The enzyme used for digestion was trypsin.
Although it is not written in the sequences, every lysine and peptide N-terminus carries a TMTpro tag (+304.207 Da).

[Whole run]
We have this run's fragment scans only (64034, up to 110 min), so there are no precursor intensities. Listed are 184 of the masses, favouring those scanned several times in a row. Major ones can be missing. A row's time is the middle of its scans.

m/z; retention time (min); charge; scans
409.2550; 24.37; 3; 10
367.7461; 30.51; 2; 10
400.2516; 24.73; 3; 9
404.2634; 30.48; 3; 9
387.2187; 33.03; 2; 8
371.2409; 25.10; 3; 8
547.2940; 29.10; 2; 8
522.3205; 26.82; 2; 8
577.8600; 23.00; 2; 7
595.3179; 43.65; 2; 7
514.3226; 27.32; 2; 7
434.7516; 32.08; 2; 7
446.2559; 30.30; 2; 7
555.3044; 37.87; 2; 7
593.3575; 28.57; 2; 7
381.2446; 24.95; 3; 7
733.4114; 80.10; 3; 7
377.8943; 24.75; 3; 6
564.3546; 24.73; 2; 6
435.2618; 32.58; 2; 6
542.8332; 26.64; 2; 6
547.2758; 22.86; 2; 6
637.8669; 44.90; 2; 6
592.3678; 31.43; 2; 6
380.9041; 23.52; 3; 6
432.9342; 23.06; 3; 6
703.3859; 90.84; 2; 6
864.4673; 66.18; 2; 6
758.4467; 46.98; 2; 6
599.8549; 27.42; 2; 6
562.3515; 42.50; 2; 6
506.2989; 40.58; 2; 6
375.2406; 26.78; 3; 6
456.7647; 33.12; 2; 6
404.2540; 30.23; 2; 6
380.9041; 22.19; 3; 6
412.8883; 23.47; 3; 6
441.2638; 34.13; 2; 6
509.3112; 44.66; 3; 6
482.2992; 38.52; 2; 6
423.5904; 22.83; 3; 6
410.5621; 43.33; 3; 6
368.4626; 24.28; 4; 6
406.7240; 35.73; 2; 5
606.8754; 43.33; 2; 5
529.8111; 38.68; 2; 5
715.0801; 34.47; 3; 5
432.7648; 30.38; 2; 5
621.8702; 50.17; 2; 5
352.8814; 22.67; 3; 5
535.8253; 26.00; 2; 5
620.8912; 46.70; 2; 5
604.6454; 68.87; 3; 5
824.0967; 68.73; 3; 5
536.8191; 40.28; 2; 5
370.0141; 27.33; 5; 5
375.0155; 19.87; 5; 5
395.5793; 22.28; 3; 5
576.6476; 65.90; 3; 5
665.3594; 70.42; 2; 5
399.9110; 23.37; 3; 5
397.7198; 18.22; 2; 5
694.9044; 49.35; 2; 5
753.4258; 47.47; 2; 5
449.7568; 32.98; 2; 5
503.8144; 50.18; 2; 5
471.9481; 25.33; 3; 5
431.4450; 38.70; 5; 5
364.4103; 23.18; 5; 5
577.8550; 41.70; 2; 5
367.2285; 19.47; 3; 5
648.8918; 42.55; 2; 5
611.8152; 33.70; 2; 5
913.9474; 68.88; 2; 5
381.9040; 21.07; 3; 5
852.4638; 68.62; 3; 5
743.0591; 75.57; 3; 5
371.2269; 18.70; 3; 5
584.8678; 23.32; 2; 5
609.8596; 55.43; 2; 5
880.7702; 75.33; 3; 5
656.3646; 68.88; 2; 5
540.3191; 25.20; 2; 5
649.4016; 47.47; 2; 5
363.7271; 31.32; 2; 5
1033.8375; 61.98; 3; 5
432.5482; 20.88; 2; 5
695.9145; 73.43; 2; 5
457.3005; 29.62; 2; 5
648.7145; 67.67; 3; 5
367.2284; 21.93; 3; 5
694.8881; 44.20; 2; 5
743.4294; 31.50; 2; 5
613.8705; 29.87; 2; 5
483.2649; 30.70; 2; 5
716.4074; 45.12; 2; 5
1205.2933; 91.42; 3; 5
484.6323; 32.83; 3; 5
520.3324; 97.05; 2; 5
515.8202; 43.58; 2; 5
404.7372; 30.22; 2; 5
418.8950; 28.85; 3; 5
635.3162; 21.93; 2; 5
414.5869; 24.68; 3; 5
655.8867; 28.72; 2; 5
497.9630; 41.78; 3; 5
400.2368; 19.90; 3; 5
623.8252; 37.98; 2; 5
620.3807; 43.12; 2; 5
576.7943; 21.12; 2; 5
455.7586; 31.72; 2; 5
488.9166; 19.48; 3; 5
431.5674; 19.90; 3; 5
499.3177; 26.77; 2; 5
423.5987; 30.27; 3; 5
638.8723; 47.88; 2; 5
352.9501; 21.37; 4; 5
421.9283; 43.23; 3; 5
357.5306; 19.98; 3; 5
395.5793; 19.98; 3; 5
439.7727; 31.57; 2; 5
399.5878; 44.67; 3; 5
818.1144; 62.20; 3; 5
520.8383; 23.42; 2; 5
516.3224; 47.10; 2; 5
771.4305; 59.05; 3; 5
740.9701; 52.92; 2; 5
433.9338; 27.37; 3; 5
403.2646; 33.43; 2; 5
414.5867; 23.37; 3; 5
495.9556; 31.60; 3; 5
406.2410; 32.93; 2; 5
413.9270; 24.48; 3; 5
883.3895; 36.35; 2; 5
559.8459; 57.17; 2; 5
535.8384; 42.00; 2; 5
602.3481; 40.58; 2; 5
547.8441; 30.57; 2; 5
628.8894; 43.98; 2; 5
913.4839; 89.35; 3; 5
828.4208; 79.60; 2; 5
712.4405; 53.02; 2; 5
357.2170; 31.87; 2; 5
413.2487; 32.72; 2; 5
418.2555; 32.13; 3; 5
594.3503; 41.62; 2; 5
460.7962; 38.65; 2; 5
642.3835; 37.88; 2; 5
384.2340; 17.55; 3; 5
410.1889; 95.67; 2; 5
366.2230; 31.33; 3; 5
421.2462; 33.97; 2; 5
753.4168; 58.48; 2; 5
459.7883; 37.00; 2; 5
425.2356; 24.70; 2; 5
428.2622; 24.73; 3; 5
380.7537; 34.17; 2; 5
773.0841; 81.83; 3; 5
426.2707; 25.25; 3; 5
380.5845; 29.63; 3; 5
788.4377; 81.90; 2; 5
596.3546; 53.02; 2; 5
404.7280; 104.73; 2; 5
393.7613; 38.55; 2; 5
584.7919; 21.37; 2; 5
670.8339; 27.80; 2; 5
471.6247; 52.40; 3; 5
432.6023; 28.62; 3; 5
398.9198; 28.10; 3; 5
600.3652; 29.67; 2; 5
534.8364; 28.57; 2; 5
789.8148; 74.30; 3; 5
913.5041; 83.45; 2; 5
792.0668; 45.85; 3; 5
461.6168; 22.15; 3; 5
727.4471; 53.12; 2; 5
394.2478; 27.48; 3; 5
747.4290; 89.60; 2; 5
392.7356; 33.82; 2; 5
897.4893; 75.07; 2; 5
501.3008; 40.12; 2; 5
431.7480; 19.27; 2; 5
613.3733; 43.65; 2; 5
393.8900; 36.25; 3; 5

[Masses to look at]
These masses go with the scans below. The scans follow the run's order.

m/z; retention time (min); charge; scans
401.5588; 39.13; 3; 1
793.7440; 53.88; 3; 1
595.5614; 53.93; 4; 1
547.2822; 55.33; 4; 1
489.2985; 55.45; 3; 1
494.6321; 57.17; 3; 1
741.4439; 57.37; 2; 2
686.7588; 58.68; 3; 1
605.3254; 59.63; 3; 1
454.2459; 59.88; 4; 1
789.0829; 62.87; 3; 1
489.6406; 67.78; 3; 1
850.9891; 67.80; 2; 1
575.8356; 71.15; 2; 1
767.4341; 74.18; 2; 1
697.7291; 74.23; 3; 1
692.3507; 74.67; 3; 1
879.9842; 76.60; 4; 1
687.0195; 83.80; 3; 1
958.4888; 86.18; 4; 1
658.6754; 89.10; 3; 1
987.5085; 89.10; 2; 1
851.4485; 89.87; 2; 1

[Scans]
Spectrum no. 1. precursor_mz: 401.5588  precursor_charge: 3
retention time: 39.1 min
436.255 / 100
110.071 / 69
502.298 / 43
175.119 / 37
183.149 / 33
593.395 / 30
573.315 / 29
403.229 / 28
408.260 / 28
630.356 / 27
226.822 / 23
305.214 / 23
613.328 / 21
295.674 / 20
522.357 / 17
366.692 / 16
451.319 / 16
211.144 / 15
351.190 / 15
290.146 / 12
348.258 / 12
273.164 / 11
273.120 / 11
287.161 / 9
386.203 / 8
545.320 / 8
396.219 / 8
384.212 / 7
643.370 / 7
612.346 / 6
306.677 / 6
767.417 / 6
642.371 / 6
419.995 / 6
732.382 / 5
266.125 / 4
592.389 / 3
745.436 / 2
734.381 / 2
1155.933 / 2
Candidates, best first:
1. MHQVLDR, confident
Peaks accounted for: {"H immonium": 110.07, "y1": 175.12, "int(HQ)": 266.13, "y2-17": 273.12, "b2(2+)": 287.16, "y2": 290.15, "intact tag": 305.21, "y5-18(2+)": 306.68, "b3(2+)": 351.19, "y6(2+)": 384.21, "y3-17": 386.20, "y3": 403.23, "a1": 408.26, "b1": 436.26, "y4": 502.30, "a2": 545.32, "b2": 573.32, "y5-18": 612.35, "y5-17": 613.33, "y5": 630.36, "y6": 767.42}

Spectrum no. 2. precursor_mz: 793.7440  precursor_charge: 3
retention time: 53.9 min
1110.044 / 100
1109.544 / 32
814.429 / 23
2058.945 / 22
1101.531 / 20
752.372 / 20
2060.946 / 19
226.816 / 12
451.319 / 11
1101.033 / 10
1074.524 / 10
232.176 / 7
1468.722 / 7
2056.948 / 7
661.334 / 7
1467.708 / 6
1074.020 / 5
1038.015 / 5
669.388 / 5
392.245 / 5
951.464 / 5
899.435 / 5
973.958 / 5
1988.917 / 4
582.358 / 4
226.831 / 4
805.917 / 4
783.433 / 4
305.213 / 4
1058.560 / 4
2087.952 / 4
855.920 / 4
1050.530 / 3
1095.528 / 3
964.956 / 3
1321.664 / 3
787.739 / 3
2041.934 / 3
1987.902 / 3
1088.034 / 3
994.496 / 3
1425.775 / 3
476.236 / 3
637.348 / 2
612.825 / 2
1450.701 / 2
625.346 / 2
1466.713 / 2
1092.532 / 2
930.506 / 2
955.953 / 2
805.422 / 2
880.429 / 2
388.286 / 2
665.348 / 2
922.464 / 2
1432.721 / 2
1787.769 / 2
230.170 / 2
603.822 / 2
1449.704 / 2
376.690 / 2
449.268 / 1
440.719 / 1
Candidates, best first:
1. SGSTDQAVRDQFNSMK, confident
Peaks accounted for: {"intact tag": 305.21, "b1": 392.25, "b2": 449.27, "y1": 451.32, "y2": 582.36, "b9(2+)": 603.82, "b4": 637.35, "b10(2+)": 661.33, "y8(2+)": 665.35, "y3": 669.39, "b5": 752.37, "y4": 783.43, "parent-18(3+)": 787.74, "y11-18(2+)": 805.42, "y11-17(2+)": 805.92, "y11(2+)": 814.43, "b13(2+)": 855.92, "b6": 880.43, "b14(2+)": 899.44, "y13(2+)": 922.46, "y5": 930.51, "b7": 951.46, "b15-18(2+)": 955.95, "b15(2+)": 964.96, "y15(2+)": 994.50, "b8": 1050.53, "y6": 1058.56, "b10": 1321.66}

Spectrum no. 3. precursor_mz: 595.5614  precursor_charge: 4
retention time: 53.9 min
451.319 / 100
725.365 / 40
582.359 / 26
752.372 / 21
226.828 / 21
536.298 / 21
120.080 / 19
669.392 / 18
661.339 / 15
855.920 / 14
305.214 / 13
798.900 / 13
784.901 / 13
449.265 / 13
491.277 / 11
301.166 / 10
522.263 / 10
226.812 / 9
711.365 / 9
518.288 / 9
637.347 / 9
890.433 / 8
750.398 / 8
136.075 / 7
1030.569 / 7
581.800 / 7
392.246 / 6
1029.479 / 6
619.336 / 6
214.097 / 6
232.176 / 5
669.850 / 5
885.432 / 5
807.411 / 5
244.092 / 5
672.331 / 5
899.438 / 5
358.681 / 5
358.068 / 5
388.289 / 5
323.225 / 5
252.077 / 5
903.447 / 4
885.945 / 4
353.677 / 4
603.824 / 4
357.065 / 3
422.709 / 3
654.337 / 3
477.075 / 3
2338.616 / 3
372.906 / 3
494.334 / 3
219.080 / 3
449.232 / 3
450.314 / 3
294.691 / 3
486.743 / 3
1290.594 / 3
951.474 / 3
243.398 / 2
Same neutral mass as scan 2, at another charge and at about the same time. The peaks in common include scan 2's b7, b9(2+), b10(2+), b13(2+), b14(2+), y1, y2 and y3.
Candidates, best first:
1. SGSTDQAVRDQFNSMK, confident
Peaks accounted for: {"F immonium": 120.08, "int(SM)": 219.08, "int(DQ)": 244.09, "intact tag": 305.21, "b1": 392.25, "b2": 449.27, "y1": 451.32, "b3-18": 518.29, "b3": 536.30, "y2": 582.36, "b9(2+)": 603.82, "b4-18": 619.34, "b4": 637.35, "b10(2+)": 661.34, "y3": 669.39, "b11(2+)": 725.37, "y10(2+)": 750.40, "b5": 752.37, "b12(2+)": 798.90, "b13(2+)": 855.92, "b14-18(2+)": 890.43, "b14(2+)": 899.44, "b7": 951.47}

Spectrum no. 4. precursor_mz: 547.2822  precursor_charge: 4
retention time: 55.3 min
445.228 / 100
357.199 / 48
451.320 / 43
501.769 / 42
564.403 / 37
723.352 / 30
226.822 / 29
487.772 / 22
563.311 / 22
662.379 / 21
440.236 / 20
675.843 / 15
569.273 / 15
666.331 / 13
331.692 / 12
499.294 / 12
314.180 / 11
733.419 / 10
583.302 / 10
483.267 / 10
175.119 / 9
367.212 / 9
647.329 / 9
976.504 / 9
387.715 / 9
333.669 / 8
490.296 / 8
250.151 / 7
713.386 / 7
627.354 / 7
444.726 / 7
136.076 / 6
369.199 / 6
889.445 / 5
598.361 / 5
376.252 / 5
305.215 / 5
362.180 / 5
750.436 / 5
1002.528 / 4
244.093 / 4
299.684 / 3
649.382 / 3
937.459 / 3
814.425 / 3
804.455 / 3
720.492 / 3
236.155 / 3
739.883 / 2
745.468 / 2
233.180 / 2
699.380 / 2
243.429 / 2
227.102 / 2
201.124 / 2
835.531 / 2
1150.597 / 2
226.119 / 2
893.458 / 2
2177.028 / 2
Candidates, best first:
1. GQHFDIYQGIGPEAGHR, confident
Peaks accounted for: {"Y immonium": 136.08, "y1": 175.12, "int(PE)": 227.10, "intact tag": 305.22, "b3(2+)": 314.18, "y6(2+)": 333.67, "y7(2+)": 362.18, "y3": 369.20, "b4(2+)": 387.72, "y4": 440.24, "b5(2+)": 445.23, "b2": 490.30, "b6(2+)": 501.77, "y5": 569.27, "b7(2+)": 583.30, "b3": 627.35, "b8(2+)": 647.33, "y6": 666.33, "b9(2+)": 675.84, "y7": 723.35, "b5": 889.45, "y9": 893.46, "b6": 1002.53}

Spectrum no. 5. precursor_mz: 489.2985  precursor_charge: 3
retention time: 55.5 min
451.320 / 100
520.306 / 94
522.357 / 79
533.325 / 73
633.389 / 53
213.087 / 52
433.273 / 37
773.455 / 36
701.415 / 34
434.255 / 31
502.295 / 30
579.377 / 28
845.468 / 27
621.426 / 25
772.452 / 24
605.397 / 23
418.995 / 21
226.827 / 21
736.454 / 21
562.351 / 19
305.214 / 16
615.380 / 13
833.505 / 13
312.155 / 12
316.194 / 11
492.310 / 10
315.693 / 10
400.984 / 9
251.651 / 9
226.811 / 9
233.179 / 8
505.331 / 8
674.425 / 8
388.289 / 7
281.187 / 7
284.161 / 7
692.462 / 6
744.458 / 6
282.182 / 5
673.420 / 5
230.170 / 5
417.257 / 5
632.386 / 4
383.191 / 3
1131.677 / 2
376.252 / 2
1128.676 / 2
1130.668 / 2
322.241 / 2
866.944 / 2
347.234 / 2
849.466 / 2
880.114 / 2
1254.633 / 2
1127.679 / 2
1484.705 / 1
Candidates, best first:
1. QSLPDVAK, confident
Peaks accounted for: {"int(PD)": 213.09, "intact tag": 305.21, "int(PDV)": 312.16, "int(PDVA)": 383.19, "y5(2+)": 417.26, "b1": 433.27, "y1": 451.32, "a2": 492.31, "b2-18": 502.30, "y2-17": 505.33, "b2": 520.31, "y2": 522.36, "a3": 605.40, "b3-18": 615.38, "y3": 621.43, "b3": 633.39, "y4": 736.45, "y5": 833.51, "b5": 845.47}

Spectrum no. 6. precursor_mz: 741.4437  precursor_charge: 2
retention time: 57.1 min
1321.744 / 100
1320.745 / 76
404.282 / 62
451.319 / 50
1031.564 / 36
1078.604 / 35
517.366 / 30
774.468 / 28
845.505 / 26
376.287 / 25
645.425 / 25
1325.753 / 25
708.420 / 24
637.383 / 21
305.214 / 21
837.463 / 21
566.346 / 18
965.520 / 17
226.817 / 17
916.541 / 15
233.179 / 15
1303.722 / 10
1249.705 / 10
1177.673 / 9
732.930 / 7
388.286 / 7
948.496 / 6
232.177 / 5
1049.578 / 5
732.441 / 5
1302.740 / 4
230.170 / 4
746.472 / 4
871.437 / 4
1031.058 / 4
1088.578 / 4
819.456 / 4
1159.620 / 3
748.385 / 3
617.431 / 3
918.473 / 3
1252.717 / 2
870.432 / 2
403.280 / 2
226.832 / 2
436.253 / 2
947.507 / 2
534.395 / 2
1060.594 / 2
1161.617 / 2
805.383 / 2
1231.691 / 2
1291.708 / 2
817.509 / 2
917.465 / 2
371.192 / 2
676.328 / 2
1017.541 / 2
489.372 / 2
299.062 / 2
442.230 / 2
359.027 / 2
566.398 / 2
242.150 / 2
Candidates, best first:
1. VLQEAADK, confident
Peaks accounted for: {"int(LQ)": 242.15, "intact tag": 305.21, "int(LQE)": 371.19, "a1": 376.29, "b1": 404.28, "int(LQEA)": 442.23, "y1": 451.32, "a2": 489.37, "b2": 517.37, "y2": 566.35, "a3": 617.43, "y3": 637.38, "b3": 645.43, "y4": 708.42, "parent-18(2+)": 732.44, "parent-17(2+)": 732.93, "a4": 746.47, "b4": 774.47, "a5": 817.51, "y5-18": 819.46, "y5": 837.46, "b5": 845.51, "b6": 916.54, "y6-18": 947.51, "y6-17": 948.50, "y6": 965.52, "b7": 1031.56, "y7-18": 1060.59, "y7": 1078.60}

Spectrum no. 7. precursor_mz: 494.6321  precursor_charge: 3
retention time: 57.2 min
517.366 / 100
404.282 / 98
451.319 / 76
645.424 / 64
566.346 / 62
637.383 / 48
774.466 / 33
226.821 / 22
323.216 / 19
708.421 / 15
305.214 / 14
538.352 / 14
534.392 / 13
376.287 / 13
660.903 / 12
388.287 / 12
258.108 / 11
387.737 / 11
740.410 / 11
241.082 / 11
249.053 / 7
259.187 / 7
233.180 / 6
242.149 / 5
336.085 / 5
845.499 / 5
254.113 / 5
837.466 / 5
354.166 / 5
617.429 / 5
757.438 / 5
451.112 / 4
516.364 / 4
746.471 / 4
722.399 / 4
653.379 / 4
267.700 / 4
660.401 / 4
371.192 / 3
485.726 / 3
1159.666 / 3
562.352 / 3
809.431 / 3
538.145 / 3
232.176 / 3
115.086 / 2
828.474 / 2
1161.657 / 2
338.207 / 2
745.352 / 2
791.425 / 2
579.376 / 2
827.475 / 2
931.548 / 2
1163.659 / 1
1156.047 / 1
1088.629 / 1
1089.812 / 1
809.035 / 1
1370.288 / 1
The same neutral mass as scan 6, in a different charge state and at about the same time. Recurring here: scan 6's b3, b4, b5, y1, y2, y3, y4 and y5.
Candidates, best first:
1. VLQEAADK, confident
Peaks accounted for: {"int(LQ)": 242.15, "int(QE)": 258.11, "intact tag": 305.21, "int(LQE)": 371.19, "a1": 376.29, "b1": 404.28, "y1": 451.32, "b2": 517.37, "y2": 566.35, "a3": 617.43, "y3": 637.38, "b3": 645.42, "y4": 708.42, "a4": 746.47, "b4-17": 757.44, "b4": 774.47, "b5-17": 828.47, "y5": 837.47, "b5": 845.50}

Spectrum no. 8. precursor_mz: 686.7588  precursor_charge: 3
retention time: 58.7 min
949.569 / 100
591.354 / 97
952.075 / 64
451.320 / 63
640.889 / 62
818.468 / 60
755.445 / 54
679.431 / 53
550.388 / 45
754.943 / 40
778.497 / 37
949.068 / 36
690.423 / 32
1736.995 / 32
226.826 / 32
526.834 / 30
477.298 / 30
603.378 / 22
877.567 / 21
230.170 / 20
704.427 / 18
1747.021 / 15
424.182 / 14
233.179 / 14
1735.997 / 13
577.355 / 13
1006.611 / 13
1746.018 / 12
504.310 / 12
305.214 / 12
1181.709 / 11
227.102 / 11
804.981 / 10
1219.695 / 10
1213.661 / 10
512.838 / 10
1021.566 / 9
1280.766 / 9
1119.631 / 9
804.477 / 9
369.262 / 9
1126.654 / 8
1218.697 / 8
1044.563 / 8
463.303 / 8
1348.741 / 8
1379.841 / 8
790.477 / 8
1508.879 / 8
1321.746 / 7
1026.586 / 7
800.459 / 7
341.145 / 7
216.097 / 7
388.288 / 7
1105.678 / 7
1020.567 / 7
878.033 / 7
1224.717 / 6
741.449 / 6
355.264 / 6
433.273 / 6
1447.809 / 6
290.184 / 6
Candidates, best first:
1. KSEVEVVEVK, confident
Peaks accounted for: {"intact tag": 305.21, "b1(2+)": 369.26, "y1": 451.32, "b3(2+)": 477.30, "b4(2+)": 526.83, "y2": 550.39, "b5(2+)": 591.35, "b6(2+)": 640.89, "y3": 679.43, "b7(2+)": 690.42, "b8(2+)": 754.94, "b8(2+) 13C": 755.45, "y4": 778.50, "b9(2+)": 804.48, "b9(2+) 13C": 804.98, "y5": 877.57, "y6": 1006.61, "y7": 1105.68, "b5": 1181.71, "b6": 1280.77, "y9": 1321.75, "b7": 1379.84, "b8": 1508.88}

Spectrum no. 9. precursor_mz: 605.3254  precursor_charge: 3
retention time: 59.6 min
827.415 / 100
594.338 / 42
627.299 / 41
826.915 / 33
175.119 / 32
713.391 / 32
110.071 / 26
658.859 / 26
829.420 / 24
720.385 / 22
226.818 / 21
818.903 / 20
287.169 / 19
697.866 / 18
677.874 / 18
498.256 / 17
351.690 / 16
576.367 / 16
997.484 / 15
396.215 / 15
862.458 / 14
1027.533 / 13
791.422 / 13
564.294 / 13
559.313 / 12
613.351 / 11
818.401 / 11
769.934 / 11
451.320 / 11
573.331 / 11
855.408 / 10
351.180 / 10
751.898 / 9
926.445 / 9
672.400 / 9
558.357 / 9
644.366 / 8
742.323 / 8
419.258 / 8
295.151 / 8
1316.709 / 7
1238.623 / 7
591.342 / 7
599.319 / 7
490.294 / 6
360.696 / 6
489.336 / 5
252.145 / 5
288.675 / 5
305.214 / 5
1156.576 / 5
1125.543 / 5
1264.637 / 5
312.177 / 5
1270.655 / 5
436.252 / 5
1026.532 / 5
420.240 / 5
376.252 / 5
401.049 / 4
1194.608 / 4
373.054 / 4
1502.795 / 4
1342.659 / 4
Candidates, best first:
1. DRIQAALDEWHR, confident
Peaks accounted for: {"H immonium": 110.07, "y1": 175.12, "b2(2+)": 288.68, "y2-17": 295.15, "intact tag": 305.21, "y2": 312.18, "b1": 420.24, "b5-17(2+)": 436.25, "y3": 498.26, "b2-17": 559.31, "b8(2+)": 594.34, "parent-18(3+)": 599.32, "y4": 627.30, "b9(2+)": 658.86, "b3-17": 672.40, "y11(2+)": 697.87, "y5": 742.32, "b10(2+)": 751.90, "y6": 855.41, "y7": 926.45, "y8": 997.48, "y9": 1125.54, "y10": 1238.62, "b9": 1316.71, "b10": 1502.80}

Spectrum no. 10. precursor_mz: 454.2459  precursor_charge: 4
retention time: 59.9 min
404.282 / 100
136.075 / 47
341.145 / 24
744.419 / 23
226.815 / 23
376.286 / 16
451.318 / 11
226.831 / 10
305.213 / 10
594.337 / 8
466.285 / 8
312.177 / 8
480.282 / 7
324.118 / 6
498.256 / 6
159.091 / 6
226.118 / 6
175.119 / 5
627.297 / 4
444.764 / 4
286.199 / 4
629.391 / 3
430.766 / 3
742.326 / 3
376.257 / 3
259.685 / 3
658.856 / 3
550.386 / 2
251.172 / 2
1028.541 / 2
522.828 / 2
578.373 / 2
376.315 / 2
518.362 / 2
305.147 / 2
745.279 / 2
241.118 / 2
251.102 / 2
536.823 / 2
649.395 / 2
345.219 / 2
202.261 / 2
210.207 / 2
The same neutral mass as scan 9, at another charge and at about the same time. Shared peaks include scan 9's b8(2+), b9(2+), y1, y2, y3, y4 and y5.
Candidates, best first:
1. DRIQAALDEWHR, confident
Peaks accounted for: {"W immonium": 159.09, "y1": 175.12, "y3-17(2+)": 241.12, "y4-18(2+)": 305.15, "intact tag": 305.21, "y2": 312.18, "b3(2+)": 345.22, "b5(2+)": 444.76, "b6(2+)": 480.28, "y3": 498.26, "b7(2+)": 536.82, "b8(2+)": 594.34, "y4": 627.30, "b9(2+)": 658.86, "y5": 742.33}

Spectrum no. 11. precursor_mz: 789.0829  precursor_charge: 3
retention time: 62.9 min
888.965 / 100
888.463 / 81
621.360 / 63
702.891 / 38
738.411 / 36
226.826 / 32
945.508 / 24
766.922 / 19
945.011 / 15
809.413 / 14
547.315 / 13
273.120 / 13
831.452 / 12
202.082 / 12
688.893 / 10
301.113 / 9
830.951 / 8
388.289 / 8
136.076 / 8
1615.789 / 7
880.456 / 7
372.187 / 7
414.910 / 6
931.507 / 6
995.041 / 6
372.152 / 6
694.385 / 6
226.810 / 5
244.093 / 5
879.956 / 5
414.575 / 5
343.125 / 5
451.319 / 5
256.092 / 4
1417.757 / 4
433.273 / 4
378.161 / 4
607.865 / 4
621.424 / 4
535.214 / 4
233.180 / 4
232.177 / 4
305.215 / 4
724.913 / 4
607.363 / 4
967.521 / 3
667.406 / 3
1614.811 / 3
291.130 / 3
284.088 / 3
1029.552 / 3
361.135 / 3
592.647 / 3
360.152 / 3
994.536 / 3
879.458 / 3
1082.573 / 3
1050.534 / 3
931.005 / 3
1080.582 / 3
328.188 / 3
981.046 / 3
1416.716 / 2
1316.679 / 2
Candidates, best first:
1. GANFDKYAGQDIVSNAS, confident
Peaks accounted for: {"Y immonium": 136.08, "int(SN)": 202.08, "int(QD)": 244.09, "y3-18": 273.12, "y3": 291.13, "int(GQD)": 301.11, "intact tag": 305.22, "int(DIV)": 328.19, "y4-18": 360.15, "y4-17": 361.14, "int(AGQD)": 372.15, "int(VSNA)": 372.19, "y4": 378.16, "b2": 433.27, "b3": 547.32, "b6(2+)": 621.36, "int(KYA)": 667.41, "b4": 694.39, "b7(2+)": 702.89, "b8(2+)": 738.41, "b9(2+)": 766.92, "b5": 809.41, "b10(2+)": 830.95, "b10(2+) 13C": 831.45, "b11-18(2+)": 879.46, "b11-17(2+)": 879.96, "b11-17(2+) 13C": 880.46, "b11(2+)": 888.46, "b11(2+) 13C": 888.97, "b12(2+)": 945.01, "b12(2+) 13C": 945.51, "b13(2+)": 994.54, "b13(2+) 13C": 995.04, "b14-17(2+)": 1029.55}

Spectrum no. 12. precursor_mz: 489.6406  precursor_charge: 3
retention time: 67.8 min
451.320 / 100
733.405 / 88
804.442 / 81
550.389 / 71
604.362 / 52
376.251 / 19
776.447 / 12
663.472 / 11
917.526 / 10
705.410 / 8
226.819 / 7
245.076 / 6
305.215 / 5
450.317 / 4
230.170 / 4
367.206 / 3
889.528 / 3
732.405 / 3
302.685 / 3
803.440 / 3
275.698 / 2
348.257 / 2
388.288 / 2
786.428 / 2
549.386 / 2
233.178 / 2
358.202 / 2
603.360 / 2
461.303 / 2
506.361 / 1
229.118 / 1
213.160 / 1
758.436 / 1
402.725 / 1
Candidates, best first:
1. ALDEALVK, confident
Peaks accounted for: {"int(LV)": 213.16, "int(LD)": 229.12, "int(DE)": 245.08, "y2(2+)": 275.70, "intact tag": 305.22, "a1": 348.26, "b1": 376.25, "y1": 451.32, "y2": 550.39, "b3": 604.36, "y3": 663.47, "a4": 705.41, "b4": 733.41, "a5": 776.45, "b5-18": 786.43, "b5": 804.44, "a6": 889.53, "b6": 917.53}

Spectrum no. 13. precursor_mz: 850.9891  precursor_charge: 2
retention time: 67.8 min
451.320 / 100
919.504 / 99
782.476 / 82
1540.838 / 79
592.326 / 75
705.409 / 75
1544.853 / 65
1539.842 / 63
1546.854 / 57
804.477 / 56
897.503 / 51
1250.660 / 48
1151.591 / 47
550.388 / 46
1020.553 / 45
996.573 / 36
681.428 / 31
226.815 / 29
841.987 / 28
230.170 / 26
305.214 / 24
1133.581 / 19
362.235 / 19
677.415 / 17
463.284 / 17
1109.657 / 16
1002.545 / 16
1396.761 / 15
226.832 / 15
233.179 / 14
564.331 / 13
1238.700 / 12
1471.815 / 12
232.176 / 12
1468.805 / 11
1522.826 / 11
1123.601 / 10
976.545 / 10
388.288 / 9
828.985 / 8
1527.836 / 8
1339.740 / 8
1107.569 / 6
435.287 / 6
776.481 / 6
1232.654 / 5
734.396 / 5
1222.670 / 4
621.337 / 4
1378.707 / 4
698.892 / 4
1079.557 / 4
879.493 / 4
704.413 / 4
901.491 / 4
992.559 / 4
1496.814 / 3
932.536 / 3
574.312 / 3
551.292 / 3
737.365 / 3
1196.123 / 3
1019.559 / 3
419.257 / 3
Candidates, best first:
1. GTEIVDTMVK, confident
Peaks accounted for: {"intact tag": 305.21, "b1": 362.24, "a2": 435.29, "y1": 451.32, "b2": 463.28, "y2": 550.39, "a3": 564.33, "b3-18": 574.31, "b3": 592.33, "a4": 677.42, "y3": 681.43, "b4": 705.41, "a5": 776.48, "y4": 782.48, "b5": 804.48, "parent-18(2+)": 841.99, "y5-18": 879.49, "y5": 897.50, "b6-18": 901.49, "b6": 919.50, "a7": 992.56, "y6": 996.57, "b7-18": 1002.55, "b7": 1020.55, "y7": 1109.66, "a8": 1123.60, "b8-18": 1133.58, "b8": 1151.59, "a9": 1222.67, "b9-18": 1232.65, "y8": 1238.70, "b9": 1250.66, "y9": 1339.74}

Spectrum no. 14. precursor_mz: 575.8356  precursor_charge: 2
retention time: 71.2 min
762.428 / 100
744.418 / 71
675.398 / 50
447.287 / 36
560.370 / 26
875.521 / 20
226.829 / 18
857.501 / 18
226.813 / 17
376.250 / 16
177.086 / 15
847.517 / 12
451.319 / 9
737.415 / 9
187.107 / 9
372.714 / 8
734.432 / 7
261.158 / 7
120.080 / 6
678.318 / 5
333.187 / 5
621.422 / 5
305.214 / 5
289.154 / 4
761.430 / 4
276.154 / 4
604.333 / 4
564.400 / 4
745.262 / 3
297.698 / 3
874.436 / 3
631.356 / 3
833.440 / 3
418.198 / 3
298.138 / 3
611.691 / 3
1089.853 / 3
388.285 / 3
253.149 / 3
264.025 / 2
Candidates, best first:
1. AAIDSIVSA, confident
Peaks accounted for: {"y2": 177.09, "int(VS)": 187.11, "y3": 276.15, "intact tag": 305.21, "b1": 376.25, "b2": 447.29, "b3": 560.37, "b4": 675.40, "a5": 734.43, "b5-18": 744.42, "b5": 762.43, "b6-18": 857.50}

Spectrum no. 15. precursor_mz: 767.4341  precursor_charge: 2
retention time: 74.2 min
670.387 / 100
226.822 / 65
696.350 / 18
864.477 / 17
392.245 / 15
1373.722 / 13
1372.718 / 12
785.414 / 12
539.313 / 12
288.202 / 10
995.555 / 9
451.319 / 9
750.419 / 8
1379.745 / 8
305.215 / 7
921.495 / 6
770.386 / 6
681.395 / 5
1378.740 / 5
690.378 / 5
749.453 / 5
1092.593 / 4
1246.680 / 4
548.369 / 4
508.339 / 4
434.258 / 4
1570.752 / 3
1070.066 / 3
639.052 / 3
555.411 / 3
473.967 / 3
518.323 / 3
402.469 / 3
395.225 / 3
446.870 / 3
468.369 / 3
Candidates, best first:
1. SFPLN[Deamidated]GPVEIR, confident
Peaks accounted for: {"y2": 288.20, "intact tag": 305.22, "b1": 392.25, "b2": 539.31, "y6": 670.39, "b4": 749.45, "y7": 785.41, "b5": 864.48, "b6": 921.50, "y9": 995.56}

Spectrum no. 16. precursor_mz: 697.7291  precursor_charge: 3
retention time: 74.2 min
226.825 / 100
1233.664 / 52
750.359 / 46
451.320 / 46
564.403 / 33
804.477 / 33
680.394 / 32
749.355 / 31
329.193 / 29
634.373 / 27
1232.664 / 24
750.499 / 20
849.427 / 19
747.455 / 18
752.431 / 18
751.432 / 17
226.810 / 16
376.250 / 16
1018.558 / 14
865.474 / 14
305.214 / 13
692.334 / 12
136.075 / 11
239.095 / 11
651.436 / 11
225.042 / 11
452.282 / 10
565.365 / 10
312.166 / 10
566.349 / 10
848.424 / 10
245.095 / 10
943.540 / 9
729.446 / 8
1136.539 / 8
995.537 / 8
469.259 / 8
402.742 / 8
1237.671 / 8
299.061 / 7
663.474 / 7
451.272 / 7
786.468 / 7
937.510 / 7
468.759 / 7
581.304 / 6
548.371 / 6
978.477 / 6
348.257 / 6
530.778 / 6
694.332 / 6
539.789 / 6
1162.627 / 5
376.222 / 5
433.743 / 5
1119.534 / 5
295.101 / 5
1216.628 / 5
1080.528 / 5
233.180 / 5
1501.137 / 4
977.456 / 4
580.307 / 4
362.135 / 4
Candidates, best first:
1. TVEIGPM[Oxidation]YESVLK as its M+1 isotope, confident
Peaks accounted for: {"Y immonium": 136.08, "intact tag": 305.21, "y1": 451.32, "y2": 564.40, "b3": 634.37, "y3": 663.47, "b4-18": 729.45, "b4": 747.46, "y4": 750.50, "b5-18": 786.47, "b5": 804.48}

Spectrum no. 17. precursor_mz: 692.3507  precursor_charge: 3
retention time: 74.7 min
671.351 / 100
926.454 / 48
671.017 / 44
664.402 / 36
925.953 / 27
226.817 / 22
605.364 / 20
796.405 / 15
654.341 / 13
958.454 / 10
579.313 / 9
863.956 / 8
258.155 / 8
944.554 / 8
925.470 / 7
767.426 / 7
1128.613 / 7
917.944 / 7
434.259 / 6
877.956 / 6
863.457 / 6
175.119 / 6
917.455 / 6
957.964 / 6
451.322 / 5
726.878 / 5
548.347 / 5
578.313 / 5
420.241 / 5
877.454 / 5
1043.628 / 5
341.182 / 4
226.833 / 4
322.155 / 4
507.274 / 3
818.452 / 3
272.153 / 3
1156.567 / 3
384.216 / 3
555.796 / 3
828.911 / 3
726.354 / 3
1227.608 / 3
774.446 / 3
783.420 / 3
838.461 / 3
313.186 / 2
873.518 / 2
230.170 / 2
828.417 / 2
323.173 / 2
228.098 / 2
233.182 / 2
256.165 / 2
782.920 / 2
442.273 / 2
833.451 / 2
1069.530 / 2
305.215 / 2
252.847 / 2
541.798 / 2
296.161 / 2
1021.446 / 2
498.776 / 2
Candidates, best first:
1. DSFLASLTEAEREM[Oxidation]R, probable
Peaks accounted for: {"y1": 175.12, "y2-64": 258.16, "intact tag": 305.22, "y2": 322.16, "b1": 420.24, "b2": 507.27, "b3": 654.34, "parent-64(3+)": 671.02, "parent-64(3+) 13C": 671.35, "b4": 767.43, "b5": 838.46, "b13(2+)": 877.45, "b13(2+) 13C": 877.96}

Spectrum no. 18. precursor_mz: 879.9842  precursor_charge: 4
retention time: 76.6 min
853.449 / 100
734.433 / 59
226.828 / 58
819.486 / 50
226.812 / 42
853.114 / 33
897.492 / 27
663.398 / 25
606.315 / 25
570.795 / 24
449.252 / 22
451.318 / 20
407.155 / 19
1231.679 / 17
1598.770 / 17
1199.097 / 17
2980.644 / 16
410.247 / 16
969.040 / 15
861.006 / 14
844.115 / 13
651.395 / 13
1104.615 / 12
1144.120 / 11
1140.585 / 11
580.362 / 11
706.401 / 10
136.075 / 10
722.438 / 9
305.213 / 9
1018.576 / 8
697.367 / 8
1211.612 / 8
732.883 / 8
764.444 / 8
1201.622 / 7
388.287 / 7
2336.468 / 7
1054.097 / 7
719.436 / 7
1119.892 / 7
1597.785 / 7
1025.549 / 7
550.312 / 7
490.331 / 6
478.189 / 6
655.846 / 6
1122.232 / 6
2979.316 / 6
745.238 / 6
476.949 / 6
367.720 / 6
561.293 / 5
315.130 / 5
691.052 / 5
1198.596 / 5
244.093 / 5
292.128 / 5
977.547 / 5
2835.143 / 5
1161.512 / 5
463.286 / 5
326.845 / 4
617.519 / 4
Candidates, best first:
1. SASLAYQNAVTAVSEGKPDSIPAAEK, probable
Peaks accounted for: {"Y immonium": 136.08, "intact tag": 305.21, "y5(2+)": 410.25, "y1": 451.32, "b2": 463.29, "b3": 550.31, "y2": 580.36, "y3": 651.40, "b4": 663.40, "int(SEGK)": 706.40, "y4": 722.44, "b5": 734.43, "y5": 819.49, "y11(2+)": 861.01, "b6": 897.49, "y13(2+)": 969.04, "y14(2+)": 1018.58, "b7": 1025.55, "y15(2+)": 1054.10, "y16(2+)": 1104.62, "y9": 1231.68}

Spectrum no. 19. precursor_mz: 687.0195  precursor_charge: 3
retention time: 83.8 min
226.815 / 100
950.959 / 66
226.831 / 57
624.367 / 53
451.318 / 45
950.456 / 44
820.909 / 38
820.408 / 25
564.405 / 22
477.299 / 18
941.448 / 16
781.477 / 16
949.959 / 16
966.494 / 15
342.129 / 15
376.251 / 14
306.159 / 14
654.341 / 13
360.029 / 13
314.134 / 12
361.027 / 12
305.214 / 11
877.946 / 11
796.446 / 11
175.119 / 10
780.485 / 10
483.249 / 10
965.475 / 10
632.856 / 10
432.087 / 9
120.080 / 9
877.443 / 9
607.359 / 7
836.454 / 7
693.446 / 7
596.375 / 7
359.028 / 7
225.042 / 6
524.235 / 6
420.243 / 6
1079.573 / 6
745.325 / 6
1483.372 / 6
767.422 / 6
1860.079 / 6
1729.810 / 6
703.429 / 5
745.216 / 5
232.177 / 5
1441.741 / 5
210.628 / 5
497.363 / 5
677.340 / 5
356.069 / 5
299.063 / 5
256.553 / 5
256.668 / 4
Compared with scan 17, the neutral mass is about 15.99 Da lighter. Recurring here: that scan's b1, b3, b4, b13(2+) and y1. Moved by the same mass: scan 17's y2 to 306.16.
Candidates, best first:
1. DSFLASLTEAEREMR, probable
Peaks accounted for: {"F immonium": 120.08, "y1": 175.12, "intact tag": 305.21, "y2": 306.16, "b1": 420.24, "b3": 654.34, "b4": 767.42, "y14(2+)": 820.41, "y14(2+) 13C": 820.91, "b13(2+)": 877.44, "b13(2+) 13C": 877.95}

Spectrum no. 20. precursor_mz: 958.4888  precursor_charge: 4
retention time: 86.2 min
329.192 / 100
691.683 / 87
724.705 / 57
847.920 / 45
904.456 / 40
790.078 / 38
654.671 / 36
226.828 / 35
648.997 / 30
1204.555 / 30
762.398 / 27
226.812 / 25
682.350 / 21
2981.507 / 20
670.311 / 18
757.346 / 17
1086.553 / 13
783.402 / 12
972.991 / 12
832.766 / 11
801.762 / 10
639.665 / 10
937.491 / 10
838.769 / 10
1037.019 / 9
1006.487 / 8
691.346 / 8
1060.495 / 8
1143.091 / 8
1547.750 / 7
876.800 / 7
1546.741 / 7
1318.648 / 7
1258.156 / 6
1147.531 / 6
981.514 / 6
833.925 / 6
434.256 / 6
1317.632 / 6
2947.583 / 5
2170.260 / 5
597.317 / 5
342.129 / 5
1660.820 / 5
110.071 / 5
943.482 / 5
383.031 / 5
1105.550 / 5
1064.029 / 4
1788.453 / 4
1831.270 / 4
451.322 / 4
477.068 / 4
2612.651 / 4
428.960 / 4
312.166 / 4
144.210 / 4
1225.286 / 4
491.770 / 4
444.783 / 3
Candidates, best first:
1. EYYEKDEELHQVLTQIGSGVFSPEDPGR, confident
Peaks accounted for: {"H immonium": 110.07, "y3-17": 312.17, "y3": 329.19, "int(PED)": 342.13, "b1": 434.26, "b2": 597.32, "b10(3+)": 649.00, "y6": 670.31, "b11(3+)": 691.68, "b12(3+)": 724.71, "y7": 757.35, "b13(3+)": 762.40, "b7(2+)": 783.40, "b15(3+)": 838.77, "b8(2+)": 847.92, "b9(2+)": 904.46, "b19(3+)": 943.48, "b10(2+)": 972.99, "y24(3+)": 981.51, "b11(2+)": 1037.02, "y10": 1060.50, "b12(2+)": 1086.55, "b13(2+)": 1143.09, "y11": 1147.53, "y12": 1204.56, "y13": 1317.63, "y15": 1546.74, "y15 13C": 1547.75}

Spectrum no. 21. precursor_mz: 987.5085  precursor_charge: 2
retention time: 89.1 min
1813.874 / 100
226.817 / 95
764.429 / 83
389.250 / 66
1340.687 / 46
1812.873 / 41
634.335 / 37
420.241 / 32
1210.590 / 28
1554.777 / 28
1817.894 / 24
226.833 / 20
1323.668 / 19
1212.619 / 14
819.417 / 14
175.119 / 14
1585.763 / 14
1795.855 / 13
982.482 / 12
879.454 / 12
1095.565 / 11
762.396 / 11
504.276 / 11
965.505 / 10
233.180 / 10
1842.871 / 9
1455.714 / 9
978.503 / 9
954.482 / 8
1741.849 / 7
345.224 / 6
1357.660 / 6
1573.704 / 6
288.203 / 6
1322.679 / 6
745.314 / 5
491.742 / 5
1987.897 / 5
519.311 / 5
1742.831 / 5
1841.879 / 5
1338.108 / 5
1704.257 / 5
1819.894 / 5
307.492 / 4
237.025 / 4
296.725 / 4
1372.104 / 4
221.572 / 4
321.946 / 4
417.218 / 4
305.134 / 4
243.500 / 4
Candidates, best first:
1. DVDQGYLDFLDTLR, confident
Peaks accounted for: {"y1": 175.12, "y2": 288.20, "y3": 389.25, "b1": 420.24, "y4": 504.28, "b2": 519.31, "b3": 634.34, "b4": 762.40, "y6": 764.43, "b5": 819.42, "y7": 879.45, "a6": 954.48, "parent-18(2+)": 978.50, "b6": 982.48, "b7": 1095.57, "b8": 1210.59, "y10": 1212.62, "y11-18": 1322.68, "y11-17": 1323.67, "y11": 1340.69, "b9": 1357.66, "y12": 1455.71, "y13": 1554.78, "b11": 1585.76}

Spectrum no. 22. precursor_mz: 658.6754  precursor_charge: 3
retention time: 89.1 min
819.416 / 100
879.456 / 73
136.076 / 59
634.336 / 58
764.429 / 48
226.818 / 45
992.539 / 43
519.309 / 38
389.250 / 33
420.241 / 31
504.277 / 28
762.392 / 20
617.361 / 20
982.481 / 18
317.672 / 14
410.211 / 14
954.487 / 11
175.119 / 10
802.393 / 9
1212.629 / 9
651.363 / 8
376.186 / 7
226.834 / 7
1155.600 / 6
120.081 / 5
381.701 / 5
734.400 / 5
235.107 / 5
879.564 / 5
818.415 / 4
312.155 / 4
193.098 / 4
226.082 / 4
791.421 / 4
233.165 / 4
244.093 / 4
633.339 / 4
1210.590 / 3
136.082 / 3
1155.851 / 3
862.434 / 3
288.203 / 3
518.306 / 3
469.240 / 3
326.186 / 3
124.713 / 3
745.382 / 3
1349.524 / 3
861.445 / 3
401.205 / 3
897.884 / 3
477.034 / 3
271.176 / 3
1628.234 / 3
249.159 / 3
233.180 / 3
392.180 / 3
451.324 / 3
Same neutral mass as scan 21, at another charge and at about the same time. Recurring here: scan 21's b8, y1, y2, y3, y4, y6, y7 and y10.
Candidates, best first:
1. DVDQGYLDFLDTLR, confident
Peaks accounted for: {"F immonium": 120.08, "Y immonium": 136.08, "y1": 175.12, "int(DQ)": 244.09, "y2-17": 271.18, "y2": 288.20, "int(LDF)": 376.19, "y3": 389.25, "int(YLD)": 392.18, "b1": 420.24, "y4": 504.28, "b2": 519.31, "y5": 617.36, "b3": 634.34, "a4": 734.40, "b4": 762.39, "y6": 764.43, "a5": 791.42, "b5-17": 802.39, "b5": 819.42, "y7-18": 861.45, "y7-17": 862.43, "y7": 879.46, "a6": 954.49, "b6": 982.48, "y8": 992.54, "y9": 1155.60, "b8": 1210.59, "y10": 1212.63}

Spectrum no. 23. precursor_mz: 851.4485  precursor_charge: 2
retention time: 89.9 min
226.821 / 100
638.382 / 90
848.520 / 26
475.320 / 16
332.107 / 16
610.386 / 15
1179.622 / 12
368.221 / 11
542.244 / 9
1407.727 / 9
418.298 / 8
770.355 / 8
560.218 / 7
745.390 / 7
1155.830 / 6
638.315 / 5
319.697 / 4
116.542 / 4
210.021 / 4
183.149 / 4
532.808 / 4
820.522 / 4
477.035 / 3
Candidates, best first:
1. LGYPITDDLDIY, confident
Peaks accounted for: {"int(TDD)": 332.11, "b1": 418.30, "b2": 475.32, "int(PITDD)": 542.24, "a3": 610.39, "b3": 638.38, "a5": 820.52, "b5": 848.52, "b8": 1179.62, "b10": 1407.73}

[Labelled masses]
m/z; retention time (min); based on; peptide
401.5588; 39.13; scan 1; MHQVLDR
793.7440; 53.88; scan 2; SGSTDQAVRDQFNSMK
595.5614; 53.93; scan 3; SGSTDQAVRDQFNSMK
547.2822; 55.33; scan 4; GQHFDIYQGIGPEAGHR
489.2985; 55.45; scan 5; QSLPDVAK
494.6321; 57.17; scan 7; VLQEAADK
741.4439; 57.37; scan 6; VLQEAADK
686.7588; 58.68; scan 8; KSEVEVVEVK
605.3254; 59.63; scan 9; DRIQAALDEWHR
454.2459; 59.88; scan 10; DRIQAALDEWHR
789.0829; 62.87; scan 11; GANFDKYAGQDIVSNAS
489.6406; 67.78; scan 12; ALDEALVK
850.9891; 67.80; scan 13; GTEIVDTMVK
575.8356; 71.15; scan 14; AAIDSIVSA
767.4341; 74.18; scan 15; SFPLN[Deamidated]GPVEIR
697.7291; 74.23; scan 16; TVEIGPM[Oxidation]YESVLK as its M+1 isotope
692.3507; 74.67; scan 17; DSFLASLTEAEREM[Oxidation]R
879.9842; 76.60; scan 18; SASLAYQNAVTAVSEGKPDSIPAAEK
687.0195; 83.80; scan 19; DSFLASLTEAEREMR
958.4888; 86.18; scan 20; EYYEKDEELHQVLTQIGSGVFSPEDPGR
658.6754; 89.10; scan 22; DVDQGYLDFLDTLR
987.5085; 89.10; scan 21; DVDQGYLDFLDTLR
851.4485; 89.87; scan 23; LGYPITDDLDIY